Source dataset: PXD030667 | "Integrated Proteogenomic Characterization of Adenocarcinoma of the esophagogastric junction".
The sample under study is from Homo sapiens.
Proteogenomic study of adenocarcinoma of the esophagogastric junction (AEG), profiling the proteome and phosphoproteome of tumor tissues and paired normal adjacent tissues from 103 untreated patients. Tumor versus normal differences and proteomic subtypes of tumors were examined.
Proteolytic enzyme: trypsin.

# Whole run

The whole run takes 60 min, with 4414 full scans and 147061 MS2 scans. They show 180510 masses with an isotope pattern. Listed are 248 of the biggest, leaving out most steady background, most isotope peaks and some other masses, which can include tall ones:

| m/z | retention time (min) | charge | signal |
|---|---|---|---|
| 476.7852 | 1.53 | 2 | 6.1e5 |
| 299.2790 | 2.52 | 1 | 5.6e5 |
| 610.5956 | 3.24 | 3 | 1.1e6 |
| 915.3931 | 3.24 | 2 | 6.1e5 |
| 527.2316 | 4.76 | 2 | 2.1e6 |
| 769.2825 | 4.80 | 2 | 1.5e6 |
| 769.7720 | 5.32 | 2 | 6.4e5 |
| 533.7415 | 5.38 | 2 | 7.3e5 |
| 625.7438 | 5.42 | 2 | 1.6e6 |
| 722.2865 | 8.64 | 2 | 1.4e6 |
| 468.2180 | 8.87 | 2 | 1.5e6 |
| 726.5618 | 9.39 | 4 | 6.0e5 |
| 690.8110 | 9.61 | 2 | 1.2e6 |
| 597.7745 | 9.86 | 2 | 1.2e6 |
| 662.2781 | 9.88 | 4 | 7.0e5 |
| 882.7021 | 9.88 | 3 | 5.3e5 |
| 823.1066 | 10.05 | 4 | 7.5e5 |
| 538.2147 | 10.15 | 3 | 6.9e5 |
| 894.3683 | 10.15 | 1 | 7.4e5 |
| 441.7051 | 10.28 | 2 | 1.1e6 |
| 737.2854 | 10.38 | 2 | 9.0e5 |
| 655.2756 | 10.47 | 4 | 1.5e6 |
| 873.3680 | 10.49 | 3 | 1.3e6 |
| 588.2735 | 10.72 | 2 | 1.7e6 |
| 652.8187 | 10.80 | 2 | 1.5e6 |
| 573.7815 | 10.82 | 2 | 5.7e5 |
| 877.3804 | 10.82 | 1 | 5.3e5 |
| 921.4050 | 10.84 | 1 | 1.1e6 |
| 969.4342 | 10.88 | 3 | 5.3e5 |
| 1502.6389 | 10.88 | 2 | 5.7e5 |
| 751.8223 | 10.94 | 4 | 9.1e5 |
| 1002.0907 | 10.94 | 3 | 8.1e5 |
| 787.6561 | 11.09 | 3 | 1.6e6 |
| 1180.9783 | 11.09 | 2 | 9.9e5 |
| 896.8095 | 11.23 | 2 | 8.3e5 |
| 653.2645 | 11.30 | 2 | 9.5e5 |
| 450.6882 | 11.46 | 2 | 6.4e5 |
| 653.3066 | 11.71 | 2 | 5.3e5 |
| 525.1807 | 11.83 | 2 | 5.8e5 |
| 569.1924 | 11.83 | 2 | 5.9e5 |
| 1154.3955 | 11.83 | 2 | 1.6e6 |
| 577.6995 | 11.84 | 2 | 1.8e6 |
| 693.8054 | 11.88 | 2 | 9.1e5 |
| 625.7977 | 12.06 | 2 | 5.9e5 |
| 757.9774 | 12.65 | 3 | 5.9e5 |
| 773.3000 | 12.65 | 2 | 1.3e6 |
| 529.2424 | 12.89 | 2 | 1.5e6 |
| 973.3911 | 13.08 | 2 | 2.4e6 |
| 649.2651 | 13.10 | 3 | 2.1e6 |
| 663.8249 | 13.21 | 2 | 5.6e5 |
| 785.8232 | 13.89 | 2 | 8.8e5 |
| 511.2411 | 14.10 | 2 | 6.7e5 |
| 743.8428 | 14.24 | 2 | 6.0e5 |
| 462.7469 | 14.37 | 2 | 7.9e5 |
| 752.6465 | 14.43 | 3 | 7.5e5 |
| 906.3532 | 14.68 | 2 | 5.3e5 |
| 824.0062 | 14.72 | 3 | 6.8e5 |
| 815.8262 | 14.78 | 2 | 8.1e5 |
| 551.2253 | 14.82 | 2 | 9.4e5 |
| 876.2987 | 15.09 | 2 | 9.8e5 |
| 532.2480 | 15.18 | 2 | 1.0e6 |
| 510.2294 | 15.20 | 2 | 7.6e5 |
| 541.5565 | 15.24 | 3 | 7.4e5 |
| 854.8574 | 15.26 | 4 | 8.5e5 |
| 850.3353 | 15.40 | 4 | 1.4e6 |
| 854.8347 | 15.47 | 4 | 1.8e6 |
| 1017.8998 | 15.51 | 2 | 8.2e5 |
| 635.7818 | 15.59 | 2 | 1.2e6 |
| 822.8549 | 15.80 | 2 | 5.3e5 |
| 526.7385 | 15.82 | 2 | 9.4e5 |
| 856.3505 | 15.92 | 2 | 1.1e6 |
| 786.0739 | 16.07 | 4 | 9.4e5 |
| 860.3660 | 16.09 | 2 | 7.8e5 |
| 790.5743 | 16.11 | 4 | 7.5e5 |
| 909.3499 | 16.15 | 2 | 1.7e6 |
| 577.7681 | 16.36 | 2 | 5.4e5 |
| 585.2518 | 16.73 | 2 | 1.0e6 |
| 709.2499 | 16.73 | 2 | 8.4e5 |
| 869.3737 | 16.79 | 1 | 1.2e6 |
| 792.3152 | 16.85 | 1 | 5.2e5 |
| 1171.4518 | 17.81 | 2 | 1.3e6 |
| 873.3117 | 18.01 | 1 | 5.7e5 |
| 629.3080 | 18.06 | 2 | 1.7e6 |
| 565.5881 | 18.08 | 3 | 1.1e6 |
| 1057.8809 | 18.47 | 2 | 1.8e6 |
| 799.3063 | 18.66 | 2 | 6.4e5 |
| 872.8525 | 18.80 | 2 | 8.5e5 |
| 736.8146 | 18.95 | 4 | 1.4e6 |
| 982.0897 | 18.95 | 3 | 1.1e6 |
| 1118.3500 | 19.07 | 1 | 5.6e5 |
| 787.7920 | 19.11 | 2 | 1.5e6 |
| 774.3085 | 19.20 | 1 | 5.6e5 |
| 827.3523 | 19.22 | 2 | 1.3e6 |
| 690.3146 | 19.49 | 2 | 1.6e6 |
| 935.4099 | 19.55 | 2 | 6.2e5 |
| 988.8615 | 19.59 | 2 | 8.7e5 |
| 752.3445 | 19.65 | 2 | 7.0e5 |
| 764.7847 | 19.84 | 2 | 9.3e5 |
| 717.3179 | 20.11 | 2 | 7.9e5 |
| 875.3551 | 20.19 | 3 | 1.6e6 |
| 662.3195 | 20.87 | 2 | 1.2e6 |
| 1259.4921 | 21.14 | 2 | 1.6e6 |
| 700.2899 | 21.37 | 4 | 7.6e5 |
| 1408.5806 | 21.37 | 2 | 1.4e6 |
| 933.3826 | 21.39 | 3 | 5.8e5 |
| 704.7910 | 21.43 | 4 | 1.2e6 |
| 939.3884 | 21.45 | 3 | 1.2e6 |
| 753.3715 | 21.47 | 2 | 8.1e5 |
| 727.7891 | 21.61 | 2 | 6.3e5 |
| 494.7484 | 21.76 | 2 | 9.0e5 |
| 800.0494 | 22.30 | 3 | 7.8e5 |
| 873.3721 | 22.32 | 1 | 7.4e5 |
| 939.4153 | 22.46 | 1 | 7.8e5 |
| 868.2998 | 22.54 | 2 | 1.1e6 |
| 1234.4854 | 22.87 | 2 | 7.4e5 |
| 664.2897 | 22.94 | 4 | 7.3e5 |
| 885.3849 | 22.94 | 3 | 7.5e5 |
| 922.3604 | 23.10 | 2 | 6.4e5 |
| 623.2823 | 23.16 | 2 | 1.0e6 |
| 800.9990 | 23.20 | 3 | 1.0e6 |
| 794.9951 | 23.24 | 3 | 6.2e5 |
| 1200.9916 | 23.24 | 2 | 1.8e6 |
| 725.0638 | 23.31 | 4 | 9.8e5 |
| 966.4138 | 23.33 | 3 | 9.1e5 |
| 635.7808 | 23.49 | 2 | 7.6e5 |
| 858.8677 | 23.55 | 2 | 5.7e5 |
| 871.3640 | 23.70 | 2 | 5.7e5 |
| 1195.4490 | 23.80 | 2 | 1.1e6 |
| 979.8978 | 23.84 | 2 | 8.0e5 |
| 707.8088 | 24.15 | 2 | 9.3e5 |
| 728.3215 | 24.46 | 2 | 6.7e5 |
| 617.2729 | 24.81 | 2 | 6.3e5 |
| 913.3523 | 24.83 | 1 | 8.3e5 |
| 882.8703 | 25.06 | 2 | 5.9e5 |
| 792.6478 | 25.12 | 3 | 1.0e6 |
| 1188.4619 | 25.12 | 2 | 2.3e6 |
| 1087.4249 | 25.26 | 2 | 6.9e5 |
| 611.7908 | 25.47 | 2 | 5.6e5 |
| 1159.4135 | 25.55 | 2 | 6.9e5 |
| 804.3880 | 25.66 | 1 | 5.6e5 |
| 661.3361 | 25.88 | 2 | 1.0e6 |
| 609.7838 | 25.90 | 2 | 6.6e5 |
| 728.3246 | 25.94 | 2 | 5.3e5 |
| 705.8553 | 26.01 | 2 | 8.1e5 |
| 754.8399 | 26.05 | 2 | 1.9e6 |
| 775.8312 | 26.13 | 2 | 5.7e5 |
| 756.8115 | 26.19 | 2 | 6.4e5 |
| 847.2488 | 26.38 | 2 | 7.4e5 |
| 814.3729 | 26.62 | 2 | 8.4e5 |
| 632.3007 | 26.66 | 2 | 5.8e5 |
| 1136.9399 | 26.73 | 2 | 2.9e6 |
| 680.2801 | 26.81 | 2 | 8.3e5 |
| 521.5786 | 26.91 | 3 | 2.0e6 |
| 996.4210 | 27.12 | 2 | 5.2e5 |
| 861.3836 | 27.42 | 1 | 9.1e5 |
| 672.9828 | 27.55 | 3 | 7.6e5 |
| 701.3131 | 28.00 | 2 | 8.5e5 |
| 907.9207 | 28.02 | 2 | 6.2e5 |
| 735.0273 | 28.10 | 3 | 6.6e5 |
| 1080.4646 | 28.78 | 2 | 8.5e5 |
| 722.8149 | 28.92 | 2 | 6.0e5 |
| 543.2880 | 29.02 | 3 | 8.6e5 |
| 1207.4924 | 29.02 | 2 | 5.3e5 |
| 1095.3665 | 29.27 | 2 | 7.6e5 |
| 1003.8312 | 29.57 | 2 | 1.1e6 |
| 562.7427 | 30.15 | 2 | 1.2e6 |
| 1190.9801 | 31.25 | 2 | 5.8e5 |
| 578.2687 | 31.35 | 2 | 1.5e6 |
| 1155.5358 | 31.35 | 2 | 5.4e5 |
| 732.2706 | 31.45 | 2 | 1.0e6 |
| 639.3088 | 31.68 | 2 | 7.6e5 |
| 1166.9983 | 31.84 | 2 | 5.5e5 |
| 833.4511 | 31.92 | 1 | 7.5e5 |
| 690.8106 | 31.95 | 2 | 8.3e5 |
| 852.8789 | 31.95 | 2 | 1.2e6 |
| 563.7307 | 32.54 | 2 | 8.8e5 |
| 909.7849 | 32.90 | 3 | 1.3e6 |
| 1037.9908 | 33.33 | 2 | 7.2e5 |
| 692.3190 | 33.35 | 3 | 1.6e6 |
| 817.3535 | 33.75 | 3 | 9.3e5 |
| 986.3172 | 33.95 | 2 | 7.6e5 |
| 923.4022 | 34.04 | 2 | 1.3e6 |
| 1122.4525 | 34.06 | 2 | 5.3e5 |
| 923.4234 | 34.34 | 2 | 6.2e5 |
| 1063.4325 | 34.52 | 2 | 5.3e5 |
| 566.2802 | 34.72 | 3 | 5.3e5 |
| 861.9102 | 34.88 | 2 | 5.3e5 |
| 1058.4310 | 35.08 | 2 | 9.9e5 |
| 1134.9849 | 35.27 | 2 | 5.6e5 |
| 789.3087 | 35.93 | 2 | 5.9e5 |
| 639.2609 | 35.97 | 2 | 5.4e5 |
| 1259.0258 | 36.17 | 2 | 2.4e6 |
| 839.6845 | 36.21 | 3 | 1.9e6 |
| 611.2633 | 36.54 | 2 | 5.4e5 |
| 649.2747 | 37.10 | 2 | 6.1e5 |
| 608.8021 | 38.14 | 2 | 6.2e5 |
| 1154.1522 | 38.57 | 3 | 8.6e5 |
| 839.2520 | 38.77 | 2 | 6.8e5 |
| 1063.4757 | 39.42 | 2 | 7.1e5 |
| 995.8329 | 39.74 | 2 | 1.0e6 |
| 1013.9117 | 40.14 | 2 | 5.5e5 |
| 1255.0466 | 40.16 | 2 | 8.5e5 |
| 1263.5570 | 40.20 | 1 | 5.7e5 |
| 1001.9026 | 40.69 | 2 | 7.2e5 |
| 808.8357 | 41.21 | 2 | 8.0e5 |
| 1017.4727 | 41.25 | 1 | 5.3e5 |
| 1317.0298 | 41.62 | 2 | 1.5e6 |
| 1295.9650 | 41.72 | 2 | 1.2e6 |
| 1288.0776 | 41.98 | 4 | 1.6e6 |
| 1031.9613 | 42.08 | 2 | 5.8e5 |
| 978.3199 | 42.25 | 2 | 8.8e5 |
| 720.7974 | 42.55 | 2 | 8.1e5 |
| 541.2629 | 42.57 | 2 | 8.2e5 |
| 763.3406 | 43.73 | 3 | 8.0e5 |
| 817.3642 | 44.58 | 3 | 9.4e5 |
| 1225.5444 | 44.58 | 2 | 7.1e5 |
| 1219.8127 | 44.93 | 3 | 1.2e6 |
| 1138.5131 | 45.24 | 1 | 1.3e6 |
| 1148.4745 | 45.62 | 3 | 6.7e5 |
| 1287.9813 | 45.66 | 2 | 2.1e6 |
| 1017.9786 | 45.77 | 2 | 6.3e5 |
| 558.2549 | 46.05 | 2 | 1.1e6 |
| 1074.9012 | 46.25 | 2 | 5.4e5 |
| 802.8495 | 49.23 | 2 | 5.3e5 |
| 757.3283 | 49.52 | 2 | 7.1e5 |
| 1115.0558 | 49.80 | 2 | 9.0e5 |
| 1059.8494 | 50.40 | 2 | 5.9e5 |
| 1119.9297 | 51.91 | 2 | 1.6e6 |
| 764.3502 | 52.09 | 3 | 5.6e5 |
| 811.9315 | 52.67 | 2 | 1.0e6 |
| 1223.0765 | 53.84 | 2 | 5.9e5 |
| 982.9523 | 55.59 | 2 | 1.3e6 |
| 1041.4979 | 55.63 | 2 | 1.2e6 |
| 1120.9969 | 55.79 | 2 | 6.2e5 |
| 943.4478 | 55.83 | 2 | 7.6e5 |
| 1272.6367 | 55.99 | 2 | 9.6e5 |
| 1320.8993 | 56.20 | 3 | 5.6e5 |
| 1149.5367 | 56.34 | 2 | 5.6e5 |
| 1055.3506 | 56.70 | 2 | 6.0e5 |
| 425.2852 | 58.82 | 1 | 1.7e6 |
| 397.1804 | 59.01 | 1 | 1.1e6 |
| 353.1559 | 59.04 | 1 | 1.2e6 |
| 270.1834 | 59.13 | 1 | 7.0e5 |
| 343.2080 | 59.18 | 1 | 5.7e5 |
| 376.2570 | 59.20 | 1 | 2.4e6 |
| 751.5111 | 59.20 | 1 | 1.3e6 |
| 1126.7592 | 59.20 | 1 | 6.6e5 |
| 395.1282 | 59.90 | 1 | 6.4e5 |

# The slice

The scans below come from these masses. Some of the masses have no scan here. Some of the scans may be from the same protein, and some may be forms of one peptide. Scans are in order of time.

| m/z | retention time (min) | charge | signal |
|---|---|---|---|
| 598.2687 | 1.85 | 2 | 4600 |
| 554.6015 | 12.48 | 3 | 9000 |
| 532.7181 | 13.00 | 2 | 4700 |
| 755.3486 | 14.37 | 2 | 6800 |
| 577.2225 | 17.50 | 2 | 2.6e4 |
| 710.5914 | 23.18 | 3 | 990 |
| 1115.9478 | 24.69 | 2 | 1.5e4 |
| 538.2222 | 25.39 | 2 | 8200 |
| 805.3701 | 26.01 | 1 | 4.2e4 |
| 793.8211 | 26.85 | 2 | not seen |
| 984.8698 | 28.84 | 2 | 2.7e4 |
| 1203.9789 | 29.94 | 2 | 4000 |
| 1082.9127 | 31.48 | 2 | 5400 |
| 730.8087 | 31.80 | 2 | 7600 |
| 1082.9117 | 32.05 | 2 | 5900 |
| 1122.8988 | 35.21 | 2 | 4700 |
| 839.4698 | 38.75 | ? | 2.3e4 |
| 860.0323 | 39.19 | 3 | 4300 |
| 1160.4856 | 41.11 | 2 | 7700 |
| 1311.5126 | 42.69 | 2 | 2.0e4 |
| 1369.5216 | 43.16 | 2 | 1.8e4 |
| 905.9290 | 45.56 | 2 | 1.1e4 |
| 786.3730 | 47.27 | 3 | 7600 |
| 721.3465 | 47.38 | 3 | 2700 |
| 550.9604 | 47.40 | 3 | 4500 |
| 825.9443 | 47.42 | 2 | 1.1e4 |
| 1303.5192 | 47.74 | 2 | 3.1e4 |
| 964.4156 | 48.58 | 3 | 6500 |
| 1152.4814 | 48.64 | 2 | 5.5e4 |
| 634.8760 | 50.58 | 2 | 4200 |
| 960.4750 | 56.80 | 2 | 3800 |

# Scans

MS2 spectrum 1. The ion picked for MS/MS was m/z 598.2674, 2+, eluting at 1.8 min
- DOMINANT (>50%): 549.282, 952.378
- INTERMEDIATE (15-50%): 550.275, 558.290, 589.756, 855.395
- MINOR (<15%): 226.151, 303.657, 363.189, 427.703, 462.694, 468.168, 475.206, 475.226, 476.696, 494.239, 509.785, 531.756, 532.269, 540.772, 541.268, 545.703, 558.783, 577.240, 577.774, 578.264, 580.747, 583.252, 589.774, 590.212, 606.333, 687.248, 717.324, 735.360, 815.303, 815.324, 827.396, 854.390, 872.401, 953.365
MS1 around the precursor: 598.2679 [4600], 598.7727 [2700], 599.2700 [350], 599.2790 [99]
Proposed peptides:
  HRS(ph)EPQHPK, probability 65%
Assigned peaks: 363.19 (b3-H3PO4), 427.70 (b7-H3PO4++), 476.70 (b7++), 549.28 (precursor-H3PO4++), 589.76 (precursor-NH3++), 590.21 (b4), 606.33 (y5), 687.25 (b5), 815.32 (b6), 854.39 (b7-H3PO4), 952.38 (b7)

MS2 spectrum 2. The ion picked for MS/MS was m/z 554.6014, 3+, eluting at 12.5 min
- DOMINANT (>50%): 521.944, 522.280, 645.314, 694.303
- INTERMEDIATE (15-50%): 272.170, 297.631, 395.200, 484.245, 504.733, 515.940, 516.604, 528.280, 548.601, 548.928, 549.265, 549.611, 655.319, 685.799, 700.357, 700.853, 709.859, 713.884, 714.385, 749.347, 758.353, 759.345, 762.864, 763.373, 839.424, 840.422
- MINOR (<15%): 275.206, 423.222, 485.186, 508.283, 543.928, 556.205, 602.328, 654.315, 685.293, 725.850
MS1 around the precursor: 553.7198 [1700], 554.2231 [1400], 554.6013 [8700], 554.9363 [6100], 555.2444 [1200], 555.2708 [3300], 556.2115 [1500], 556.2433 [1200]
Proposed peptides:
  HGSILNRES(ph)PTDKK, probability 65%
  HGSILNRESPT(ph)DKK, probability 25%
The doubt is over which residue is modified.
Assigned peaks for the first candidate: 275.21 (y2), 395.20 (b4), 508.28 (b5), 521.94 (precursor-H3PO4+++), 522.28 (precursor-H3PO4+++ isotope), 548.60 (precursor-H2O+++), 548.93 (precursor-NH3+++), 549.27 (precursor-NH3+++ isotope), 645.31 (b12-H3PO4++), 685.29 (b12-H2O++), 685.80 (b12-NH3++), 694.30 (b12++), 713.88 (y13-H3PO4++), 725.85 (y12-NH3++), 749.35 (b13-H2O++), 758.35 (b13++), 762.86 (y13++)

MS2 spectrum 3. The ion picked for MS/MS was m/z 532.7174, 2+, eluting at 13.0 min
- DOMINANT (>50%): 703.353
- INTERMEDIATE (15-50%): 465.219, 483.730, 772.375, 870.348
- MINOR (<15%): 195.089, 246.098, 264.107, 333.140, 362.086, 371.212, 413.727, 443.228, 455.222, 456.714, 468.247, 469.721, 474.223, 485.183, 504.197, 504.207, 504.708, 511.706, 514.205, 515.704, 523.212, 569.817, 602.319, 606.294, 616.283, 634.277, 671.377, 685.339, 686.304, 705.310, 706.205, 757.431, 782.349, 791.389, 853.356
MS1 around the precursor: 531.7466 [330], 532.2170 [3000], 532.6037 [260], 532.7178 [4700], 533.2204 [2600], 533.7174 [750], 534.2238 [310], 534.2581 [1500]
Proposed peptides:
  GHS(ph)PSC(cam)LAR, probability 99%
Assigned peaks: 195.09 (b2), 264.11 (b3-H3PO4), 362.09 (b3), 455.22 (y8-H3PO4++), 483.73 (precursor-H3PO4++), 504.21 (y8++), 504.71 (y8++ isotope), 606.29 (y5), 685.34 (y6-H2O), 703.35 (y6), 706.21 (b6), 772.38 (y7-H3PO4), 870.35 (y7)

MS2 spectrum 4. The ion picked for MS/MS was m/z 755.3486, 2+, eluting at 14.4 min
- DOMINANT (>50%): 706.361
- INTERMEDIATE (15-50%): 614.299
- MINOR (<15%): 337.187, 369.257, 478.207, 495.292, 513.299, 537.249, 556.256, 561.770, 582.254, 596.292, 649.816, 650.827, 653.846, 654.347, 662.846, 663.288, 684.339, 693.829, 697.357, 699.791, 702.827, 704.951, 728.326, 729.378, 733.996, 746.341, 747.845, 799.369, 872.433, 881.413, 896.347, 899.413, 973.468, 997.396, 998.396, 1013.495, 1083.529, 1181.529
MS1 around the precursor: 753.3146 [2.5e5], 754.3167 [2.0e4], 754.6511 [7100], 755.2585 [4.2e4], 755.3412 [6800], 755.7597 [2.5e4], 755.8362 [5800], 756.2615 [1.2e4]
Proposed peptides:
  LAGSALTDKHS(ph)DKS, probability 95%
  LAGSALTDKHSDKS(ph), probability 5%
The doubt is over which residue is modified.
Assigned peaks for the first candidate: 495.29 (b6-H2O), 513.30 (b6), 582.25 (y10-H2O++), 614.30 (y12-H3PO4++), 649.82 (y13-H3PO4++), 653.85 (b13-H3PO4++), 654.35 (b13-H3PO4++ isotope), 663.29 (y12++), 693.83 (b13-H2O++), 702.83 (b13++), 706.36 (precursor-H3PO4++), 729.38 (b8), 746.34 (precursor-H2O++), 896.35 (y7), 899.41 (y8-H3PO4), 997.40 (y8), 1083.53 (y10-H3PO4), 1181.53 (y10)

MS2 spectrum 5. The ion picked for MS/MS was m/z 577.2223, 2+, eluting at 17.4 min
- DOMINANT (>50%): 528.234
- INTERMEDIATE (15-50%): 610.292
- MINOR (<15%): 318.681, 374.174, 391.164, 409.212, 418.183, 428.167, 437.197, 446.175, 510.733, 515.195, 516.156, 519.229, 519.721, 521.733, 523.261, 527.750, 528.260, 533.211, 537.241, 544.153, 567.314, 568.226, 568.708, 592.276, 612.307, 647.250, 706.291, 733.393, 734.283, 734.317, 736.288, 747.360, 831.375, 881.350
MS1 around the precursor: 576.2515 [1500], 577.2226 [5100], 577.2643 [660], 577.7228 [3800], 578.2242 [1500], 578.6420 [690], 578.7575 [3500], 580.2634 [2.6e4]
Proposed peptides:
  (pyro)-QAGS(ph)HSNSFR, probability 99%
Assigned peaks: 374.17 (y6++), 409.21 (y3), 437.20 (y8-H3PO4++), 446.18 (b5-H3PO4), 516.16 (a5), 523.26 (y4), 528.23 (precursor-H3PO4++), 533.21 (b6-H3PO4), 544.15 (b5), 568.23 (precursor-H2O++), 568.71 (precursor-NH3++), 592.28 (y5-H2O), 610.29 (y5), 647.25 (b7-H3PO4), 734.28 (b8-H3PO4), 747.36 (y6), 881.35 (b9-H3PO4)

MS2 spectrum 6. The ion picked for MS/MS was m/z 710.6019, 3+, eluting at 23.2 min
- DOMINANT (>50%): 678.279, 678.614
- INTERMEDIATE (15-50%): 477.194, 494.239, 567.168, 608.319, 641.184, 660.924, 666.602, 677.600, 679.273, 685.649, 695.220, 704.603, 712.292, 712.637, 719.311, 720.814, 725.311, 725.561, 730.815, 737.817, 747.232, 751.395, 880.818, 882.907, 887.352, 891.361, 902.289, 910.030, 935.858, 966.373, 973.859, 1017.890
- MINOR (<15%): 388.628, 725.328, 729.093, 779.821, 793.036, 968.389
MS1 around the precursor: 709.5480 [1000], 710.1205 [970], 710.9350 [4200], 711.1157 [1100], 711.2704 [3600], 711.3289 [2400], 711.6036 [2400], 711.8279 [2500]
Proposed peptides: no confident match

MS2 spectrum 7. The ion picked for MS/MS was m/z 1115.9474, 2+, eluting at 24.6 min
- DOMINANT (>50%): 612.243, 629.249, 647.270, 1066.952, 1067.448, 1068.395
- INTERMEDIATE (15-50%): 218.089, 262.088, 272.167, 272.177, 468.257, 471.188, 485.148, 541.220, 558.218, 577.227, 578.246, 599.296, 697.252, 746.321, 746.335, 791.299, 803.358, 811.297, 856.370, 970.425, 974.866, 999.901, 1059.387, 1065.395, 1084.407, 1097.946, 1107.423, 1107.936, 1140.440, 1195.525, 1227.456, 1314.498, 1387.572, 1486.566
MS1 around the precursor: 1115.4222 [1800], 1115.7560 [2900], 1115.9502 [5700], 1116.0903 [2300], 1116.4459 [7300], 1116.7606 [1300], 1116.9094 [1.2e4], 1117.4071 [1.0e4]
Proposed peptides:
  EVMESAVGNSSGSGQNEES(ph)PR, probability 90%
Assigned peaks: 272.17 (y2), 471.19 (b4-H2O), 558.22 (b5-H2O), 629.25 (b6-H2O), 647.27 (b6), 697.25 (y5), 746.34 (b7), 803.36 (b8), 811.30 (y6), 1065.40 (y9-H2O), 1066.95 (precursor-H3PO4++), 1067.45 (precursor-H3PO4++ isotope), 1107.42 (precursor-NH3++), 1140.44 (y10), 1227.46 (y11), 1314.50 (y12), 1387.57 (y14-H3PO4)

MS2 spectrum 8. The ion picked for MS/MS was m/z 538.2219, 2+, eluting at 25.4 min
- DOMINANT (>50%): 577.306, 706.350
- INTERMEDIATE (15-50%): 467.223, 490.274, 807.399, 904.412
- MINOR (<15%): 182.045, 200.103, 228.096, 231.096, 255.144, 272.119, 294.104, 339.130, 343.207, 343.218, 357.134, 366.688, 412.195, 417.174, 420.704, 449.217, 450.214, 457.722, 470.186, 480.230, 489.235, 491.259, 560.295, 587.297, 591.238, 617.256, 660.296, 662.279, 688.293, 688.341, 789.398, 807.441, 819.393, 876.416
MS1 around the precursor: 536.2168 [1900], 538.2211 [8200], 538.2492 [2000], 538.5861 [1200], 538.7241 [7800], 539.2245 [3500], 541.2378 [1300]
Proposed peptides:
  TS(ph)TESFAPR, probability 60%
  T(ph)STESFAPR, probability 35%
The doubt is over which residue is modified.
Assigned peaks for the first candidate: 231.10 (TE internal), 255.14 (y2-NH3), 343.21 (y3), 489.24 (precursor-H3PO4++), 490.27 (y4), 577.31 (y5), 688.34 (y6-H2O), 706.35 (y6), 807.40 (y7), 876.42 (y8-H3PO4)

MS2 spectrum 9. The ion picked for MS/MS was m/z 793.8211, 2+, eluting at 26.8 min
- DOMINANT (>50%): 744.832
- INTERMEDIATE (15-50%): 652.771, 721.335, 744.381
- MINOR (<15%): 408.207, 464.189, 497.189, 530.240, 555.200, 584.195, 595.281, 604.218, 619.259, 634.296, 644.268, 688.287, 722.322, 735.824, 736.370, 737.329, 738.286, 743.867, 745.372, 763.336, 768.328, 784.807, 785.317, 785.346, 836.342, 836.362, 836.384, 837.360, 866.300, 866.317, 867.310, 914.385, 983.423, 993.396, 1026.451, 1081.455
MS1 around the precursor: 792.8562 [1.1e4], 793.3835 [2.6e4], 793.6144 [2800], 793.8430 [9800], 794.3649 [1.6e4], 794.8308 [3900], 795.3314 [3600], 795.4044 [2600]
Proposed peptides:
  IAS(ph)HDFDPTDSSSK, probability 90%
Assigned peaks: 408.21 (y4), 604.22 (b5), 652.77 (y12-H3PO4++), 688.29 (y13-H3PO4++), 721.34 (y7), 744.83 (precursor-H3PO4++), 768.33 (b7-H3PO4), 784.81 (precursor-H2O++), 785.32 (precursor-NH3++), 836.36 (y8), 866.30 (b7), 983.42 (y9), 1081.46 (b10-H3PO4)

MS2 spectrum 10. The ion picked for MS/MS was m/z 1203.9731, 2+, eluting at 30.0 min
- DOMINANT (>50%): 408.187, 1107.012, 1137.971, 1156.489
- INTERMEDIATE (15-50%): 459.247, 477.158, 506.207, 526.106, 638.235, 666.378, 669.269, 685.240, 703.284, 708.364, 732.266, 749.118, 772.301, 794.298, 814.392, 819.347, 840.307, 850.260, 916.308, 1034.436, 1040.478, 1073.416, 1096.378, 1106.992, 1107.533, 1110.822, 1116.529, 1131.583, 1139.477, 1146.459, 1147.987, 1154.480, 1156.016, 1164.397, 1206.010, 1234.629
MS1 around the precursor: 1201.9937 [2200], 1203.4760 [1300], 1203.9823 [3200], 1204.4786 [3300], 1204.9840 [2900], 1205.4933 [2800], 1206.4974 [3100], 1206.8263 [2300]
Proposed peptides: unknown

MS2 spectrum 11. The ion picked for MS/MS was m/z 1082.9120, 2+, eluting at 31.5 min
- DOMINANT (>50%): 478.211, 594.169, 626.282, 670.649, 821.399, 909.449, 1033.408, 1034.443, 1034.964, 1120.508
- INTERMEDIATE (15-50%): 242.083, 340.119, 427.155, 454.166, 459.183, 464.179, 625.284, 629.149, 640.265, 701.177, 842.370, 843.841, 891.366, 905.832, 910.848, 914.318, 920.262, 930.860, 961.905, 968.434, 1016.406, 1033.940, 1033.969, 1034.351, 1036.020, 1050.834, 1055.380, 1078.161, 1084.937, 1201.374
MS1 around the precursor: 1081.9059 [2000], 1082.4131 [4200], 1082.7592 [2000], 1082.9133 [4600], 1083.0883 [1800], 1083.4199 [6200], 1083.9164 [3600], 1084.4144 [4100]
Proposed peptides:
  GSGSGGSGSDS(ph)EPDSPVFEDSK, probability 20%
  GSGSGGSGS(ph)DSEPDSPVFEDSK, probability 20%
  GSGSGGS(ph)GSDSEPDSPVFEDSK, probability 10%
  GSGS(ph)GGSGSDSEPDSPVFEDSK, probability 5%
The doubt is over which residue is modified.
Assigned peaks for the first candidate: 478.21 (y4), 625.28 (y5), 821.40 (y7), 961.91 (y20-H3PO4++), 1033.94 (precursor-H3PO4++), 1034.44 (precursor-H3PO4++ isotope), 1120.51 (y10)

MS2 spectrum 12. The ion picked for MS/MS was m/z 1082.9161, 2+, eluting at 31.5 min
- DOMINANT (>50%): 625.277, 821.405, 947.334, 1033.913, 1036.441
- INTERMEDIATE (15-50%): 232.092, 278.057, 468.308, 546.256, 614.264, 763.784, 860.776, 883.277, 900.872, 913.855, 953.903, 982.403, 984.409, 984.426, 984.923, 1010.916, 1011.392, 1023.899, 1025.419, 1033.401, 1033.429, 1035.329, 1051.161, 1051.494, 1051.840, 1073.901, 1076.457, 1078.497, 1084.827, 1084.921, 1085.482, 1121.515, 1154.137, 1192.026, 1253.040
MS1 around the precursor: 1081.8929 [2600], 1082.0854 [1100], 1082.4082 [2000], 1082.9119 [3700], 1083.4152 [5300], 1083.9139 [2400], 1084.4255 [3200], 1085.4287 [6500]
Proposed peptides:
  GSGSGGSGSDSEPDS(ph)PVFEDSK, probability 30%
  GSGSGGSGSDS(ph)EPDSPVFEDSK, probability 20%
  GSGSGGSGS(ph)DSEPDSPVFEDSK, probability 5%
The doubt is over which residue is modified.
Assigned peaks for the first candidate: 232.09 (SGS internal), 625.28 (y5), 821.41 (y7), 947.33 (b12-H2O), 1033.91 (precursor-H3PO4++), 1073.90 (precursor-H2O++)

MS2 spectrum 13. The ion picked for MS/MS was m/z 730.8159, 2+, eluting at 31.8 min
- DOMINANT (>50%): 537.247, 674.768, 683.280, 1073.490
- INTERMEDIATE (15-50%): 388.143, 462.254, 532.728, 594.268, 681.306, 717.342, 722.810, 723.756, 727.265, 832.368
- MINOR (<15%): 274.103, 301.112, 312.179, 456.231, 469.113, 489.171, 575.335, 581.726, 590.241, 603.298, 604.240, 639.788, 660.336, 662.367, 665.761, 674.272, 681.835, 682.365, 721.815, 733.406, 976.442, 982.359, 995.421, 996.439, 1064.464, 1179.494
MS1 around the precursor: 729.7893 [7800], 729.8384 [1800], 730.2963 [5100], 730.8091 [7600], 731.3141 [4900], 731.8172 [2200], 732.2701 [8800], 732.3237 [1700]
Proposed peptides:
  SGENPY(ph)ASIDISK, probability 99%
Assigned peaks: 274.10 (b3), 301.11 (GEN internal), 388.14 (b4), 462.25 (y4), 537.25 (y9++), 575.34 (y5), 594.27 (y10++), 662.37 (y6), 681.84 (precursor-H3PO4++), 721.82 (precursor-H2O++), 727.27 (PY(ph)ASID internal), 733.41 (y7), 976.44 (y8), 982.36 (b9-NH3), 1073.49 (y9)

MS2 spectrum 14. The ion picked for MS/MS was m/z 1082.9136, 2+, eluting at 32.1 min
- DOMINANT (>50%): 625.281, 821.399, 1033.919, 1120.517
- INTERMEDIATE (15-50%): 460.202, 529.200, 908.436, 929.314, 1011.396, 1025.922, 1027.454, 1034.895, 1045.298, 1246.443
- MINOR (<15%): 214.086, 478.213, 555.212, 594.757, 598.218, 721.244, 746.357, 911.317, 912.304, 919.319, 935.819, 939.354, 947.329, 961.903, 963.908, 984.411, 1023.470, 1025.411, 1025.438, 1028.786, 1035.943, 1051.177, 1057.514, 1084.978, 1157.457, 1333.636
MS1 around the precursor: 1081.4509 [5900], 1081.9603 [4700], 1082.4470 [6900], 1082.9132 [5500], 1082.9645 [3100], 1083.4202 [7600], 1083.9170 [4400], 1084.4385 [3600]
Proposed peptides:
  GSGSGGSGSDS(ph)EPDSPVFEDSK, probability 30%
  GSGSGGS(ph)GSDSEPDSPVFEDSK, probability 20%
  GSGSGGSGS(ph)DSEPDSPVFEDSK, probability 20%
  GSGS(ph)GGSGSDSEPDSPVFEDSK, probability 10%
The doubt is over which residue is modified.
Assigned peaks for the first candidate: 460.20 (y4-H2O), 478.21 (y4), 529.20 (b8-H2O), 625.28 (y5), 821.40 (y7), 908.44 (y8), 947.33 (b12-H3PO4), 961.90 (y20-H3PO4++), 1023.47 (y9), 1033.92 (precursor-H3PO4++), 1045.30 (b12), 1120.52 (y10), 1246.44 (b15-H3PO4)

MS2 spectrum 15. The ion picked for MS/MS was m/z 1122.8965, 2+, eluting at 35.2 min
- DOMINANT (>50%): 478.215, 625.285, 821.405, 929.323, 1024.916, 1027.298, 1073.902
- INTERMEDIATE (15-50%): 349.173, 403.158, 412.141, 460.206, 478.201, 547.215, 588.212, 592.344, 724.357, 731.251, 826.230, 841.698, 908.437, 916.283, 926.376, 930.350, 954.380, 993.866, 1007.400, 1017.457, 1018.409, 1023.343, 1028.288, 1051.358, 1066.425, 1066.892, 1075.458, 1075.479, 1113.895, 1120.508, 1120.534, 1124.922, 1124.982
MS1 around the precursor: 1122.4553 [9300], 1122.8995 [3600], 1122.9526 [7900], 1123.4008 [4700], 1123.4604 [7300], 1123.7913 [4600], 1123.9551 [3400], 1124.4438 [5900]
Proposed peptides:
  GSGSGGSGS(ph)DS(ph)EPDSPVFEDSK, probability 40%
  GSGSGGS(ph)GSDS(ph)EPDSPVFEDSK, probability 25%
  GSGSGGS(ph)GS(ph)DSEPDSPVFEDSK, probability 5%
  GSGS(ph)GGSGSDS(ph)EPDSPVFEDSK, probability 5%
The doubt is over which residue is modified.
Assigned peaks for the first candidate: 349.17 (y3), 403.16 (b6), 460.21 (y4-H2O), 478.22 (y4), 547.22 (b8), 625.29 (y5), 724.36 (y6), 821.41 (y7), 908.44 (y8), 1027.30 (b12-H3PO4), 1073.90 (precursor-H3PO4++), 1113.90 (precursor-H2O++), 1120.51 (y10)

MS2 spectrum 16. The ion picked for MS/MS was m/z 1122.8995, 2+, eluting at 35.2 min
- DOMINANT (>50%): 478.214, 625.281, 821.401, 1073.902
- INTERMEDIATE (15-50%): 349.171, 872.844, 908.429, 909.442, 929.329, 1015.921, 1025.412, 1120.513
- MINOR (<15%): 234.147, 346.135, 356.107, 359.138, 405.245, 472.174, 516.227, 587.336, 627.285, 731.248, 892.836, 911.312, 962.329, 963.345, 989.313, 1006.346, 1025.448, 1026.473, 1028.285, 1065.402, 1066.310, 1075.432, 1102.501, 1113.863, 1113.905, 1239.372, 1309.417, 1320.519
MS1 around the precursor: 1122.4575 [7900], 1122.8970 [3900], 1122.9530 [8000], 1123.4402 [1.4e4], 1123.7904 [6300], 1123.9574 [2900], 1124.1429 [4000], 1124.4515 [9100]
Proposed peptides:
  GSGSGGS(ph)GSDS(ph)EPDSPVFEDSK, probability 35%
  GSGSGGSGS(ph)DS(ph)EPDSPVFEDSK, probability 35%
  GSGSGGS(ph)GS(ph)DSEPDSPVFEDSK, probability 15%
The doubt is over which residue is modified.
Assigned peaks for the first candidate: 234.15 (y2), 346.14 (b5), 349.17 (y3), 472.17 (b7-H3PO4), 478.21 (y4), 625.28 (y5), 821.40 (y7), 908.43 (y8), 1073.90 (precursor-H3PO4++), 1102.50 (y10-H2O), 1120.51 (y10), 1239.37 (b14-H3PO4)

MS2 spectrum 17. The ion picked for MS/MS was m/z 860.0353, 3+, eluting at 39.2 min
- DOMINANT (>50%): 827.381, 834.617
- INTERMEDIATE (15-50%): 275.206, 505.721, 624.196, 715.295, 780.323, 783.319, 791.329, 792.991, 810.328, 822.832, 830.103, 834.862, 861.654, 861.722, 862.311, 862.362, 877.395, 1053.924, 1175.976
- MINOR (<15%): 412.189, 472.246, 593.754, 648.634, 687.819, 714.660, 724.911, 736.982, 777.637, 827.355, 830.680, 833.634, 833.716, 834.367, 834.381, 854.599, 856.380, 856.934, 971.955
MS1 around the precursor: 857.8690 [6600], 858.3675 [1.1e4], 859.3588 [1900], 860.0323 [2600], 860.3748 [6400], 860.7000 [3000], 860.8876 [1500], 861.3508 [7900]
Proposed peptides:
  VKDEFSDLSEGDVLS(ph)EDENDKK, probability 50%
  VKDEFSDLS(ph)EGDVLSEDENDKK, probability 10%
The doubt is over which residue is modified.
Assigned peaks for the first candidate: 275.21 (y2), 472.25 (b4), 822.83 (y14++), 827.38 (precursor-H3PO4+++), 877.40 (y7), 1053.92 (y18++), 1175.98 (y20++)

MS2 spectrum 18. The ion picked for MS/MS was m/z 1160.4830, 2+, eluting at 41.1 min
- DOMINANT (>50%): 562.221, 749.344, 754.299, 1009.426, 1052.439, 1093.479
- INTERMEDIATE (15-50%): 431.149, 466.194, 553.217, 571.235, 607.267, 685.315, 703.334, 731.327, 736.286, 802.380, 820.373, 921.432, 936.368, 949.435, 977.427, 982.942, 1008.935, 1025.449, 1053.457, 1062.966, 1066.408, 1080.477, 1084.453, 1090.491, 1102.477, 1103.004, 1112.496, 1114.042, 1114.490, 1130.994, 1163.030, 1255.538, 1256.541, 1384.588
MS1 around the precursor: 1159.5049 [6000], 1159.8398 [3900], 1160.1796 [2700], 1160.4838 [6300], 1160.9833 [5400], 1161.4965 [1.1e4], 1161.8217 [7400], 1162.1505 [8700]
Proposed peptides:
  ESSPTS(ph)PVAETEGTIM(ox)EESSR, probability 75%
  ESSPT(ph)SPVAETEGTIM(ox)EESSR, probability 10%
The doubt is over which residue is modified.
Assigned peaks for the first candidate: 571.24 (b6-H3PO4), 607.27 (y5), 736.29 (y6-H2O), 754.30 (y6), 936.37 (b9), 1008.94 (y18++), 1025.45 (y9), 1052.44 (y19++), 1090.49 (y10-CH4SO), 1255.54 (y11), 1256.54 (y11 isotope), 1384.59 (y12)

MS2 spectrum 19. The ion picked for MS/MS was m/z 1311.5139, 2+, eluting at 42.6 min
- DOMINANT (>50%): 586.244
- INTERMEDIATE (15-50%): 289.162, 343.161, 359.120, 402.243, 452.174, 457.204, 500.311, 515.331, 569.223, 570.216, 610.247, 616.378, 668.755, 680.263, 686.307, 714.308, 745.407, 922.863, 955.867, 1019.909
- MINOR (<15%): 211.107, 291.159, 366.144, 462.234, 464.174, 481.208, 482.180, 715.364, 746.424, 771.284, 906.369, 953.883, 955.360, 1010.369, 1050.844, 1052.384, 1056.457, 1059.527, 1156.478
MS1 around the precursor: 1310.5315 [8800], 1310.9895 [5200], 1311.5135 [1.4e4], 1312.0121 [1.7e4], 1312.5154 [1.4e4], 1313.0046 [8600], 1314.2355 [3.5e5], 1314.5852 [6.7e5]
Proposed peptides:
  NLDNEQPDYDM(ox)DS(ph)EDETLLNR, probability 98%
Assigned peaks: 211.11 (b2-NH3), 289.16 (y2), 343.16 (b3), 359.12 (DNE internal), 402.24 (y3), 457.20 (b4), 515.33 (y4), 569.22 (b5-NH3), 586.24 (b5), 616.38 (y5), 686.31 (a6), 714.31 (b6), 745.41 (y6), 1010.37 (y16-NH3++), 1156.48 (y9)

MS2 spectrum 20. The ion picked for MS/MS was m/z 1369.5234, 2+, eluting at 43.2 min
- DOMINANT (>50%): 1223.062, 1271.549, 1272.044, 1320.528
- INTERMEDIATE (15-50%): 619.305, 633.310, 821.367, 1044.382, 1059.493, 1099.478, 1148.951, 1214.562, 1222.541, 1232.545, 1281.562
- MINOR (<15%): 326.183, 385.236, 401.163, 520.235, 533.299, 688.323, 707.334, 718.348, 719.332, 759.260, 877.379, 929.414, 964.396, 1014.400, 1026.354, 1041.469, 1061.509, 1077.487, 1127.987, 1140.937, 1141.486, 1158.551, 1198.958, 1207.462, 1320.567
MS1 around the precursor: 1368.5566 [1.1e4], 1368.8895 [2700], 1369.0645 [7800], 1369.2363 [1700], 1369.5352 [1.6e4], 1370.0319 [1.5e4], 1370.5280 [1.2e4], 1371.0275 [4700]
Proposed peptides:
  VKDEFS(ph)DLS(ph)EGDVLS(ph)EDENDKK, probability 80%
Assigned peaks: 401.16 (EGDV internal), 520.24 (KDEF internal), 619.31 (b5), 633.31 (y5), 688.32 (b6-H3PO4), 877.38 (y7), 1014.40 (b8), 1026.35 (y8-H2O), 1044.38 (y8), 1059.49 (y9-H3PO4), 1158.55 (y10-H3PO4), 1320.53 (precursor-H3PO4++)

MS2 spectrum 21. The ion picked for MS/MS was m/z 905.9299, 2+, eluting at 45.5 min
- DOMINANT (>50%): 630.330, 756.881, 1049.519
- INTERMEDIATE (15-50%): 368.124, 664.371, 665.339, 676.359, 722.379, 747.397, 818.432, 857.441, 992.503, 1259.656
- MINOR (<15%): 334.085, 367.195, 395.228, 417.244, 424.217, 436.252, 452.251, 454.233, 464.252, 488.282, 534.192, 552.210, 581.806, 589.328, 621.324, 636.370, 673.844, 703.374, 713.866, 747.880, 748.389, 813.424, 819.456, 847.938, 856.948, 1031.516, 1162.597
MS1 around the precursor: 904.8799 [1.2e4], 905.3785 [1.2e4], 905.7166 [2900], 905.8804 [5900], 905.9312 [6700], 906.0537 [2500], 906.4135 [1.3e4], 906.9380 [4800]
Proposed peptides:
  SLS(ph)PSPLGSSAASTALER, probability 98%
Assigned peaks: 367.20 (b4-H3PO4), 368.12 (b3), 395.23 (PSPL internal), 417.24 (y3), 452.25 (PSPLG internal), 454.23 (b5-H3PO4), 488.28 (y4), 534.19 (b5-H2O), 552.21 (b5), 581.81 (y12++), 589.33 (y5), 621.32 (y13-H2O++), 630.33 (y13++), 664.37 (b7-H3PO4), 665.34 (y14-NH3++), 673.84 (y14++), 676.36 (y6), 713.87 (y15-NH3++), 722.38 (y15++), 747.40 (y7), 756.88 (y16-H3PO4++), 813.42 (y17-H3PO4++), 818.43 (y8), 856.95 (precursor-H3PO4++), 992.50 (y10), 1031.52 (y11-H2O), 1049.52 (y11), 1162.60 (y12), 1259.66 (y13)

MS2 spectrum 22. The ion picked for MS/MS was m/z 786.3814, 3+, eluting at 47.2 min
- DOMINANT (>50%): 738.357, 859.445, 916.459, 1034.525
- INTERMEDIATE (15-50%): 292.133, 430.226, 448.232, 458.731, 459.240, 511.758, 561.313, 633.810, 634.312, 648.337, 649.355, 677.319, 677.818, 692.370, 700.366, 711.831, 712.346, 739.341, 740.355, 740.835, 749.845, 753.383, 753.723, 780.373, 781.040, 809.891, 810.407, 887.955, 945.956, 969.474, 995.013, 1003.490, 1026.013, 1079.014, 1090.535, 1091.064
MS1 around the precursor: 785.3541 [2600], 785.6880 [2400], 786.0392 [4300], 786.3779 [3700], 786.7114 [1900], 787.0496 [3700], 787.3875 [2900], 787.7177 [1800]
Proposed peptides:
  S(ph)ISLTRPGSSSLSSGPNSILC(cam)R as its M+1 isotope, probability 70%
  SIS(ph)LTRPGSSSLSSGPNSILC(cam)R as its M+1 isotope, probability 20%
The doubt is over which residue is modified.
Assigned peaks for the first candidate: 430.23 (y7++), 448.23 (y3), 458.73 (y8++), 561.31 (y4), 633.81 (b12++), 634.31 (b12++ isotope), 648.34 (y5), 677.32 (b13++), 677.82 (b13++ isotope), 700.37 (b15-H3PO4++), 711.83 (b14-H2O++), 738.36 (b6), 740.36 (b15-H2O++), 740.84 (b15-NH3++), 753.38 (precursor-H3PO4+++), 753.72 (precursor-H3PO4+++ isotope), 780.37 (precursor-NH3+++), 809.89 (y16++), 859.45 (y7), 887.96 (y17++), 916.46 (y8), 945.96 (b19-H2O++), 995.01 (y19++), 1003.49 (y9), 1090.54 (y10)

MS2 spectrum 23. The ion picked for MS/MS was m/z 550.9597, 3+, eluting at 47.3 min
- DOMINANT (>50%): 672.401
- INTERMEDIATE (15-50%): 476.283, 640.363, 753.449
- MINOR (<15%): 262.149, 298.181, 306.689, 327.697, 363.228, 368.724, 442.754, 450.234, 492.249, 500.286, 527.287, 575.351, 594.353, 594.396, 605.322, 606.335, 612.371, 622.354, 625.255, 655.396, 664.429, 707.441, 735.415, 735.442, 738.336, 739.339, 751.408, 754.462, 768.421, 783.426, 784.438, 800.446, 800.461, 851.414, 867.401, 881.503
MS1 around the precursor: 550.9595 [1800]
Proposed peptides:
  S(ph)SKELLLQPVTISR, probability 55%
  SS(ph)KELLLQPVTISR, probability 45%
The doubt is over which residue is modified.
Assigned peaks for the first candidate: 262.15 (y2), 327.70 (y6-H2O++), 476.28 (y4), 527.29 (b5-H3PO4), 575.35 (y5), 625.26 (b5), 640.36 (b6-H3PO4), 672.40 (y6), 738.34 (b6), 753.45 (b7-H3PO4), 783.43 (y7-NH3), 800.46 (y7), 851.41 (b7), 881.50 (b8-H3PO4)

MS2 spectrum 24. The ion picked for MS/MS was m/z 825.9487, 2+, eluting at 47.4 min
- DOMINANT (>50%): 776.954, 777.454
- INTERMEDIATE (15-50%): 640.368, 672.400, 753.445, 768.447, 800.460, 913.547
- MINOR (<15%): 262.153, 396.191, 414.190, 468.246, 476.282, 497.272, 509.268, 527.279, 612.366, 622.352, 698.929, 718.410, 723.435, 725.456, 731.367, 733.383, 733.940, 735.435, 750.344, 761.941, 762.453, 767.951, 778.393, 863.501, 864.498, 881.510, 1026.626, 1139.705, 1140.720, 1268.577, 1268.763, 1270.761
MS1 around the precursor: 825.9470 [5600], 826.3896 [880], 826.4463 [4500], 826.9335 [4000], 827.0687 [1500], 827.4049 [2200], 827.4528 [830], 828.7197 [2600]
Proposed peptides:
  S(ph)SKELLLQPVTISR, probability 85%
  SS(ph)KELLLQPVTISR, probability 15%
The doubt is over which residue is modified.
Assigned peaks for the first candidate: 262.15 (y2), 476.28 (y4), 527.28 (b5-H3PO4), 640.37 (b6-H3PO4), 672.40 (y6), 698.93 (y12++), 733.94 (y13-NH3++), 753.45 (b7-H3PO4), 776.95 (precursor-H3PO4++), 777.45 (precursor-H3PO4++ isotope), 800.46 (y7), 881.51 (b8-H3PO4), 913.55 (y8), 1026.63 (y9), 1139.71 (y10), 1268.76 (y11)

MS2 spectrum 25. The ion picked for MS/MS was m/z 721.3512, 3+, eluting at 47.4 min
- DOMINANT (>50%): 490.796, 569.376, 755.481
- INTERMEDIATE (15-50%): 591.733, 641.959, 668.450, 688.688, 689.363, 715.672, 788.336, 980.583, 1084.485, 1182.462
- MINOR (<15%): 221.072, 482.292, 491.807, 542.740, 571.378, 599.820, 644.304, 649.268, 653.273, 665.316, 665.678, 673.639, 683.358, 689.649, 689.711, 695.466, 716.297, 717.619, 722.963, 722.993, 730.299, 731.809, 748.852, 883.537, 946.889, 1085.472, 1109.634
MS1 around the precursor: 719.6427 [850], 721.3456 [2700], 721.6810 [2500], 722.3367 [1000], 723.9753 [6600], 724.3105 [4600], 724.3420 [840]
Proposed peptides:
  LSN(deam)GRT(ph)EDVEPQSVPLLAR, probability 90%
Assigned peaks: 482.29 (y9-NH3++), 490.80 (y9++), 542.74 (b10-H3PO4++), 569.38 (y5), 591.73 (b10++), 668.45 (y6), 688.69 (precursor-H3PO4+++), 715.67 (precursor-NH3+++), 755.48 (y7), 788.34 (b14-H2O++), 883.54 (y8), 980.58 (y9), 1084.49 (b10-H3PO4), 1109.63 (y10), 1182.46 (b10)

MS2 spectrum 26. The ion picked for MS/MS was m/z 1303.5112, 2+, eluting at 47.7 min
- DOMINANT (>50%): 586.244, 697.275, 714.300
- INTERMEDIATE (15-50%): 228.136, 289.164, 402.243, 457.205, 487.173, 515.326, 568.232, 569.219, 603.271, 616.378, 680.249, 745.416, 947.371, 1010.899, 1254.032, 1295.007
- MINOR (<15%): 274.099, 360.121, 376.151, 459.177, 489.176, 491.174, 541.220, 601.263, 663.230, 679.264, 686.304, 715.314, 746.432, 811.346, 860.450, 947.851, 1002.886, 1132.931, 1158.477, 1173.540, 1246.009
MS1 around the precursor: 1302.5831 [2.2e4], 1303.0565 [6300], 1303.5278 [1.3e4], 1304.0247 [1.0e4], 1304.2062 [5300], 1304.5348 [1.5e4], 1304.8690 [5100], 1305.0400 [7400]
Against scan 19, the neutral mass is about 16.01 Da lighter. Shared peaks include scan 19's b4, b5, b6, y2, y3, y4, y5 and y6.
Proposed peptides:
  NLDNEQPDYDMDS(ph)EDETLLNR, probability 95%
Assigned peaks: 228.14 (b2), 289.16 (y2), 376.15 (PDY internal), 402.24 (y3), 457.21 (b4), 491.17 (PDYD internal), 515.33 (y4), 568.23 (b5-H2O), 569.22 (b5-NH3), 586.24 (b5), 616.38 (y5), 686.30 (a6), 697.28 (b6-NH3), 714.30 (b6), 745.42 (y6), 811.35 (b7), 860.45 (y7), 1010.90 (y16++), 1173.54 (y10-H3PO4), 1295.01 (precursor-NH3++)

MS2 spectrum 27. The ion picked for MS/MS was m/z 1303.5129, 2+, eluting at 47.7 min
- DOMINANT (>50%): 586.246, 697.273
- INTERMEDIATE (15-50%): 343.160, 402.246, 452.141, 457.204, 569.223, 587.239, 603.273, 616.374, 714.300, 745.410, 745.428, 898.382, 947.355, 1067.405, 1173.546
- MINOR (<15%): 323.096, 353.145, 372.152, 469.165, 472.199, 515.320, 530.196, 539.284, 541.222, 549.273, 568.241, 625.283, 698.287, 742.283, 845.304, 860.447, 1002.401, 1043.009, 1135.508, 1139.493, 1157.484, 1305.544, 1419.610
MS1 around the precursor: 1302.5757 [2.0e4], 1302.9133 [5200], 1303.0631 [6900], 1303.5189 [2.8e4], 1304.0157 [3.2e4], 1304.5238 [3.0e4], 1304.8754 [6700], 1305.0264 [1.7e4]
The same precursor as scan 26 and at about the same time. The peaks in common include that scan's b4, b5, b6, y3, y5 and y7.
Proposed peptides:
  NLDNEQPDYDMDS(ph)EDETLLNR, probability 98%
Assigned peaks: 343.16 (b3), 372.15 (NEQ internal), 402.25 (y3), 457.20 (b4), 568.24 (b5-H2O), 569.22 (b5-NH3), 586.25 (b5), 616.37 (y5), 697.27 (b6-NH3), 714.30 (b6), 860.45 (y7), 1173.55 (y10-H3PO4), 1419.61 (y12-H3PO4)

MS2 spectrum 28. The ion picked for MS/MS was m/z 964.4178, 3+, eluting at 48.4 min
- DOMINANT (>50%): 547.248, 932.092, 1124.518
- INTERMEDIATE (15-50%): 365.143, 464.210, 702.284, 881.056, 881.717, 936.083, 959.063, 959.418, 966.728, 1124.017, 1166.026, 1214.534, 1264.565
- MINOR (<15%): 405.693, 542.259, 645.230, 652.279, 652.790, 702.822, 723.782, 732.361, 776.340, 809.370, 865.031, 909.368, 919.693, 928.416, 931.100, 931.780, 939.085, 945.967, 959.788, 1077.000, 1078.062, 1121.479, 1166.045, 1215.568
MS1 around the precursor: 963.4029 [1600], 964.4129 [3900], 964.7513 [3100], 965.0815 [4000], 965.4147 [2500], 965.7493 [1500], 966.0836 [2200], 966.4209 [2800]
Proposed peptides:
  SYNVT(ph)PPPIEESHPYYQEIYNDR, probability 50%
Assigned peaks: 365.14 (b3), 464.21 (b4), 547.25 (b5-H3PO4), 645.23 (b5), 809.37 (y6), 881.06 (y21+++), 931.78 (precursor-H3PO4+++), 1124.02 (y18++), 1124.52 (y18++ isotope), 1214.53 (y19++)

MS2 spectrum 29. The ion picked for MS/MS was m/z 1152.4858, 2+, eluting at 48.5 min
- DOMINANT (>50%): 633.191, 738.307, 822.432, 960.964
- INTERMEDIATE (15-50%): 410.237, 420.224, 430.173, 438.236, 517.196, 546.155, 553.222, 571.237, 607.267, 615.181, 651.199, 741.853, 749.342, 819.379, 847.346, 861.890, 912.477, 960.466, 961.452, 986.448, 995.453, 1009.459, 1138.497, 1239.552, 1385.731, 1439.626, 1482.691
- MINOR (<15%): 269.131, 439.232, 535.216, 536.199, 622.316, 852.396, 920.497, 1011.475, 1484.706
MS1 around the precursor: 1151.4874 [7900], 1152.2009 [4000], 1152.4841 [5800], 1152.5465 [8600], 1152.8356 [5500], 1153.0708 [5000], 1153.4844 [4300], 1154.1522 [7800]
Proposed peptides:
  ESS(ph)PTSPVAETEGTIMEESSR, probability 60%
  ESSPTS(ph)PVAETEGTIMEESSR, probability 20%
  ESSPT(ph)SPVAETEGTIMEESSR, probability 15%
The doubt is over which residue is modified.
Assigned peaks for the first candidate: 571.24 (b6-H3PO4), 607.27 (y5), 651.20 (b6-H2O), 738.31 (y6), 861.89 (y16++), 995.45 (y19-H3PO4++), 1009.46 (y9), 1138.50 (y10), 1239.55 (y11), 1439.63 (y13)

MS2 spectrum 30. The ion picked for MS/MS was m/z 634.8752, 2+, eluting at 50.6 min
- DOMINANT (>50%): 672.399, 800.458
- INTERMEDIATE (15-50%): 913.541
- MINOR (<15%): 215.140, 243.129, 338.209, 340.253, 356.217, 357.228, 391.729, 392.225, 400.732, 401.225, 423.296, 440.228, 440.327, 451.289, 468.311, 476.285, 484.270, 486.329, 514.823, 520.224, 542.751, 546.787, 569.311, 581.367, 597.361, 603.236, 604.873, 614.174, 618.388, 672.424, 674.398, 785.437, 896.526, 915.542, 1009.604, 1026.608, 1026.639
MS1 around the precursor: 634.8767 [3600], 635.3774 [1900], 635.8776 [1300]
Against scan 24, the neutral mass is about 382.15 Da lighter. Recurring here: that scan's y4, y6, y7, y8 and y9.
Proposed peptides:
  ELLLQPVTISR, probability 99%
Assigned peaks: 215.14 (a2), 243.13 (b2), 338.21 (b3-H2O), 356.22 (b3), 357.23 (y3-H2O), 391.73 (y7-H2O++), 392.23 (y7-NH3++), 400.73 (y7++), 451.29 (b4-H2O), 476.29 (y4), 597.36 (b5), 672.40 (y6), 800.46 (y7), 896.53 (y8-NH3), 913.54 (y8), 1009.60 (y9-NH3), 1026.64 (y9)

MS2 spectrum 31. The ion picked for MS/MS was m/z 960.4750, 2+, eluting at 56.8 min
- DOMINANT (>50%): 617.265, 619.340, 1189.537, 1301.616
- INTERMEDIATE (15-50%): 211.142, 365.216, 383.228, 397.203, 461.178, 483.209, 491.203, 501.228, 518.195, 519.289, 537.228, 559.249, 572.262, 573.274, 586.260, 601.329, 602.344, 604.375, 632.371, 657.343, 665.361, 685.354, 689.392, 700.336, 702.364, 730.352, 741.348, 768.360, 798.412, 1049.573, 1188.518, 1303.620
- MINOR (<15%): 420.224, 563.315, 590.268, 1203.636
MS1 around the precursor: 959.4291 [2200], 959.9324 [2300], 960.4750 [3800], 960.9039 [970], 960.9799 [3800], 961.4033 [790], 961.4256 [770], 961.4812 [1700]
Proposed peptides:
  GPS(ph)PVVLGSQDALPIATAF, probability 90%
Assigned peaks: 211.14 (LP internal), 383.23 (PIAT internal), 397.20 (DALP internal), 420.22 (b5-H3PO4), 461.18 (PS(ph)PV internal), 518.20 (b5), 519.29 (b6-H3PO4), 601.33 (y6-H2O), 617.27 (b6), 619.34 (y6), 632.37 (b7-H3PO4), 689.39 (b8-H3PO4), 730.35 (b7), 1188.52 (b12), 1203.64 (b13-H3PO4), 1301.62 (b13)

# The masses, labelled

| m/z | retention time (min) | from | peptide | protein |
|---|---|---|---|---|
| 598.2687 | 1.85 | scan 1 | HRS(ph)EPQHPK (uncertain) | PLEKHA2, if the peptide is right |
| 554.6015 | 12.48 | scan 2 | HGSILNRES(ph)PTDKK (site uncertain) | ARHGEF12 |
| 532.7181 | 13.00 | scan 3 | GHS(ph)PSC(cam)LAR | FCHO1 |
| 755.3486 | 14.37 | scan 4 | LAGSALTDKHS(ph)DKS (site uncertain) | ARHGEF12 |
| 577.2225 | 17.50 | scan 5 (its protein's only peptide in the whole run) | (pyro)-QAGS(ph)HSNSFR | PTPRA (rests on one peptide) |
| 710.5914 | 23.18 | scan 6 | not assigned | - |
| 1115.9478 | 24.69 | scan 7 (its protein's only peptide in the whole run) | EVMESAVGNSSGSGQNEES(ph)PR | FBXO28 (rests on one peptide) |
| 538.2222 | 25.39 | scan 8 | TS(ph)TESFAPR (site uncertain) | ARHGEF12 |
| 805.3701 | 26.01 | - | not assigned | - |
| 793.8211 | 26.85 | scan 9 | IAS(ph)HDFDPTDSSSK | ARHGEF12 |
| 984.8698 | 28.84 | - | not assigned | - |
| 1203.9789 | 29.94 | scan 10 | not assigned | - |
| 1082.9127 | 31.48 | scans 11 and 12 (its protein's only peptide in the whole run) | GSGSGGSGSDSEPDS(ph)PVFEDSK (only a guess) | SREBF1, if the peptide is right (rests on one peptide) |
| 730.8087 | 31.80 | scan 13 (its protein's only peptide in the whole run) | SGENPY(ph)ASIDISK | ACE2 (rests on one peptide) |
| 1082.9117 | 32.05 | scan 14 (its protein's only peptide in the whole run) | GSGSGGSGSDS(ph)EPDSPVFEDSK (site uncertain) | SREBF1 (rests on one peptide) |
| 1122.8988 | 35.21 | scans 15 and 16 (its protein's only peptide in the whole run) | GSGSGGSGS(ph)DS(ph)EPDSPVFEDSK (only a guess) | SREBF1, if the peptide is right (rests on one peptide) |
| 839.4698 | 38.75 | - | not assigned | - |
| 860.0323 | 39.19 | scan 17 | VKDEFSDLSEGDVLS(ph)EDENDKK (only a guess) | ZNF276, if the peptide is right |
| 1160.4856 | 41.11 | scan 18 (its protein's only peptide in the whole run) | ESSPTS(ph)PVAETEGTIM(ox)EESSR (site uncertain) | UBR2 (rests on one peptide) |
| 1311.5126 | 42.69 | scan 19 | NLDNEQPDYDM(ox)DS(ph)EDETLLNR | EPC2 |
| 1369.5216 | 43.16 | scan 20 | VKDEFS(ph)DLS(ph)EGDVLS(ph)EDENDKK (uncertain) | ZNF276, if the peptide is right |
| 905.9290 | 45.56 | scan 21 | SLS(ph)PSPLGSSAASTALER | FCHO1 |
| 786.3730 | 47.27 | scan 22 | S(ph)ISLTRPGSSSLSSGPNSILC(cam)R as its M+1 isotope (site uncertain) | PLEKHA2 |
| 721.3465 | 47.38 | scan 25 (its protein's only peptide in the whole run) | LSN(deam)GRT(ph)EDVEPQSVPLLAR | PTPRA (rests on one peptide) |
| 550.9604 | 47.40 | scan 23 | S(ph)SKELLLQPVTISR (site uncertain) | ARPC4 |
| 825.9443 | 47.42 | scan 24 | S(ph)SKELLLQPVTISR (site uncertain) | ARPC4 |
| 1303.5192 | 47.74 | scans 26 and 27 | NLDNEQPDYDMDS(ph)EDETLLNR | EPC2 |
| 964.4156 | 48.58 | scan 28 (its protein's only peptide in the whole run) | SYNVT(ph)PPPIEESHPYYQEIYNDR (only a guess) | BPGM, if the peptide is right (rests on one peptide) |
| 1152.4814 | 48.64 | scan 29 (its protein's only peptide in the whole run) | ESS(ph)PTSPVAETEGTIMEESSR (site uncertain) | UBR2 (rests on one peptide) |
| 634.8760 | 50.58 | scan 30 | ELLLQPVTISR | ARPC4 |
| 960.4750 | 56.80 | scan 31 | GPS(ph)PVVLGSQDALPIATAF | FCHO1 |

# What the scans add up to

- Scans 2, 4, 8 and 9: 4 peptides of Rho guanine nucleotide exchange factor 12 (ARHGEF12, Q9NZN5). These scans cover residues 20-33, 39-52, 1330-1338 and 1531-1544 of its 1544 residues.
- Scans 3, 21 and 31: 3 peptides of F-BAR domain only protein 1 (FCHO1, O14526). These scans cover residues 583-600, 614-632 and 642-650 of its 889 residues.
- Scans 5 and 25: 2 peptides of Receptor-type tyrosine-protein phosphatase alpha (PTPRA, P18433). These scans cover residues 182-210 of its 802 residues.
- Scans 23, 24 and 30: 2 peptides of Actin-related protein 2/3 complex subunit 4 (ARPC4, P59998). These scans cover residues 42-55 of its 168 residues.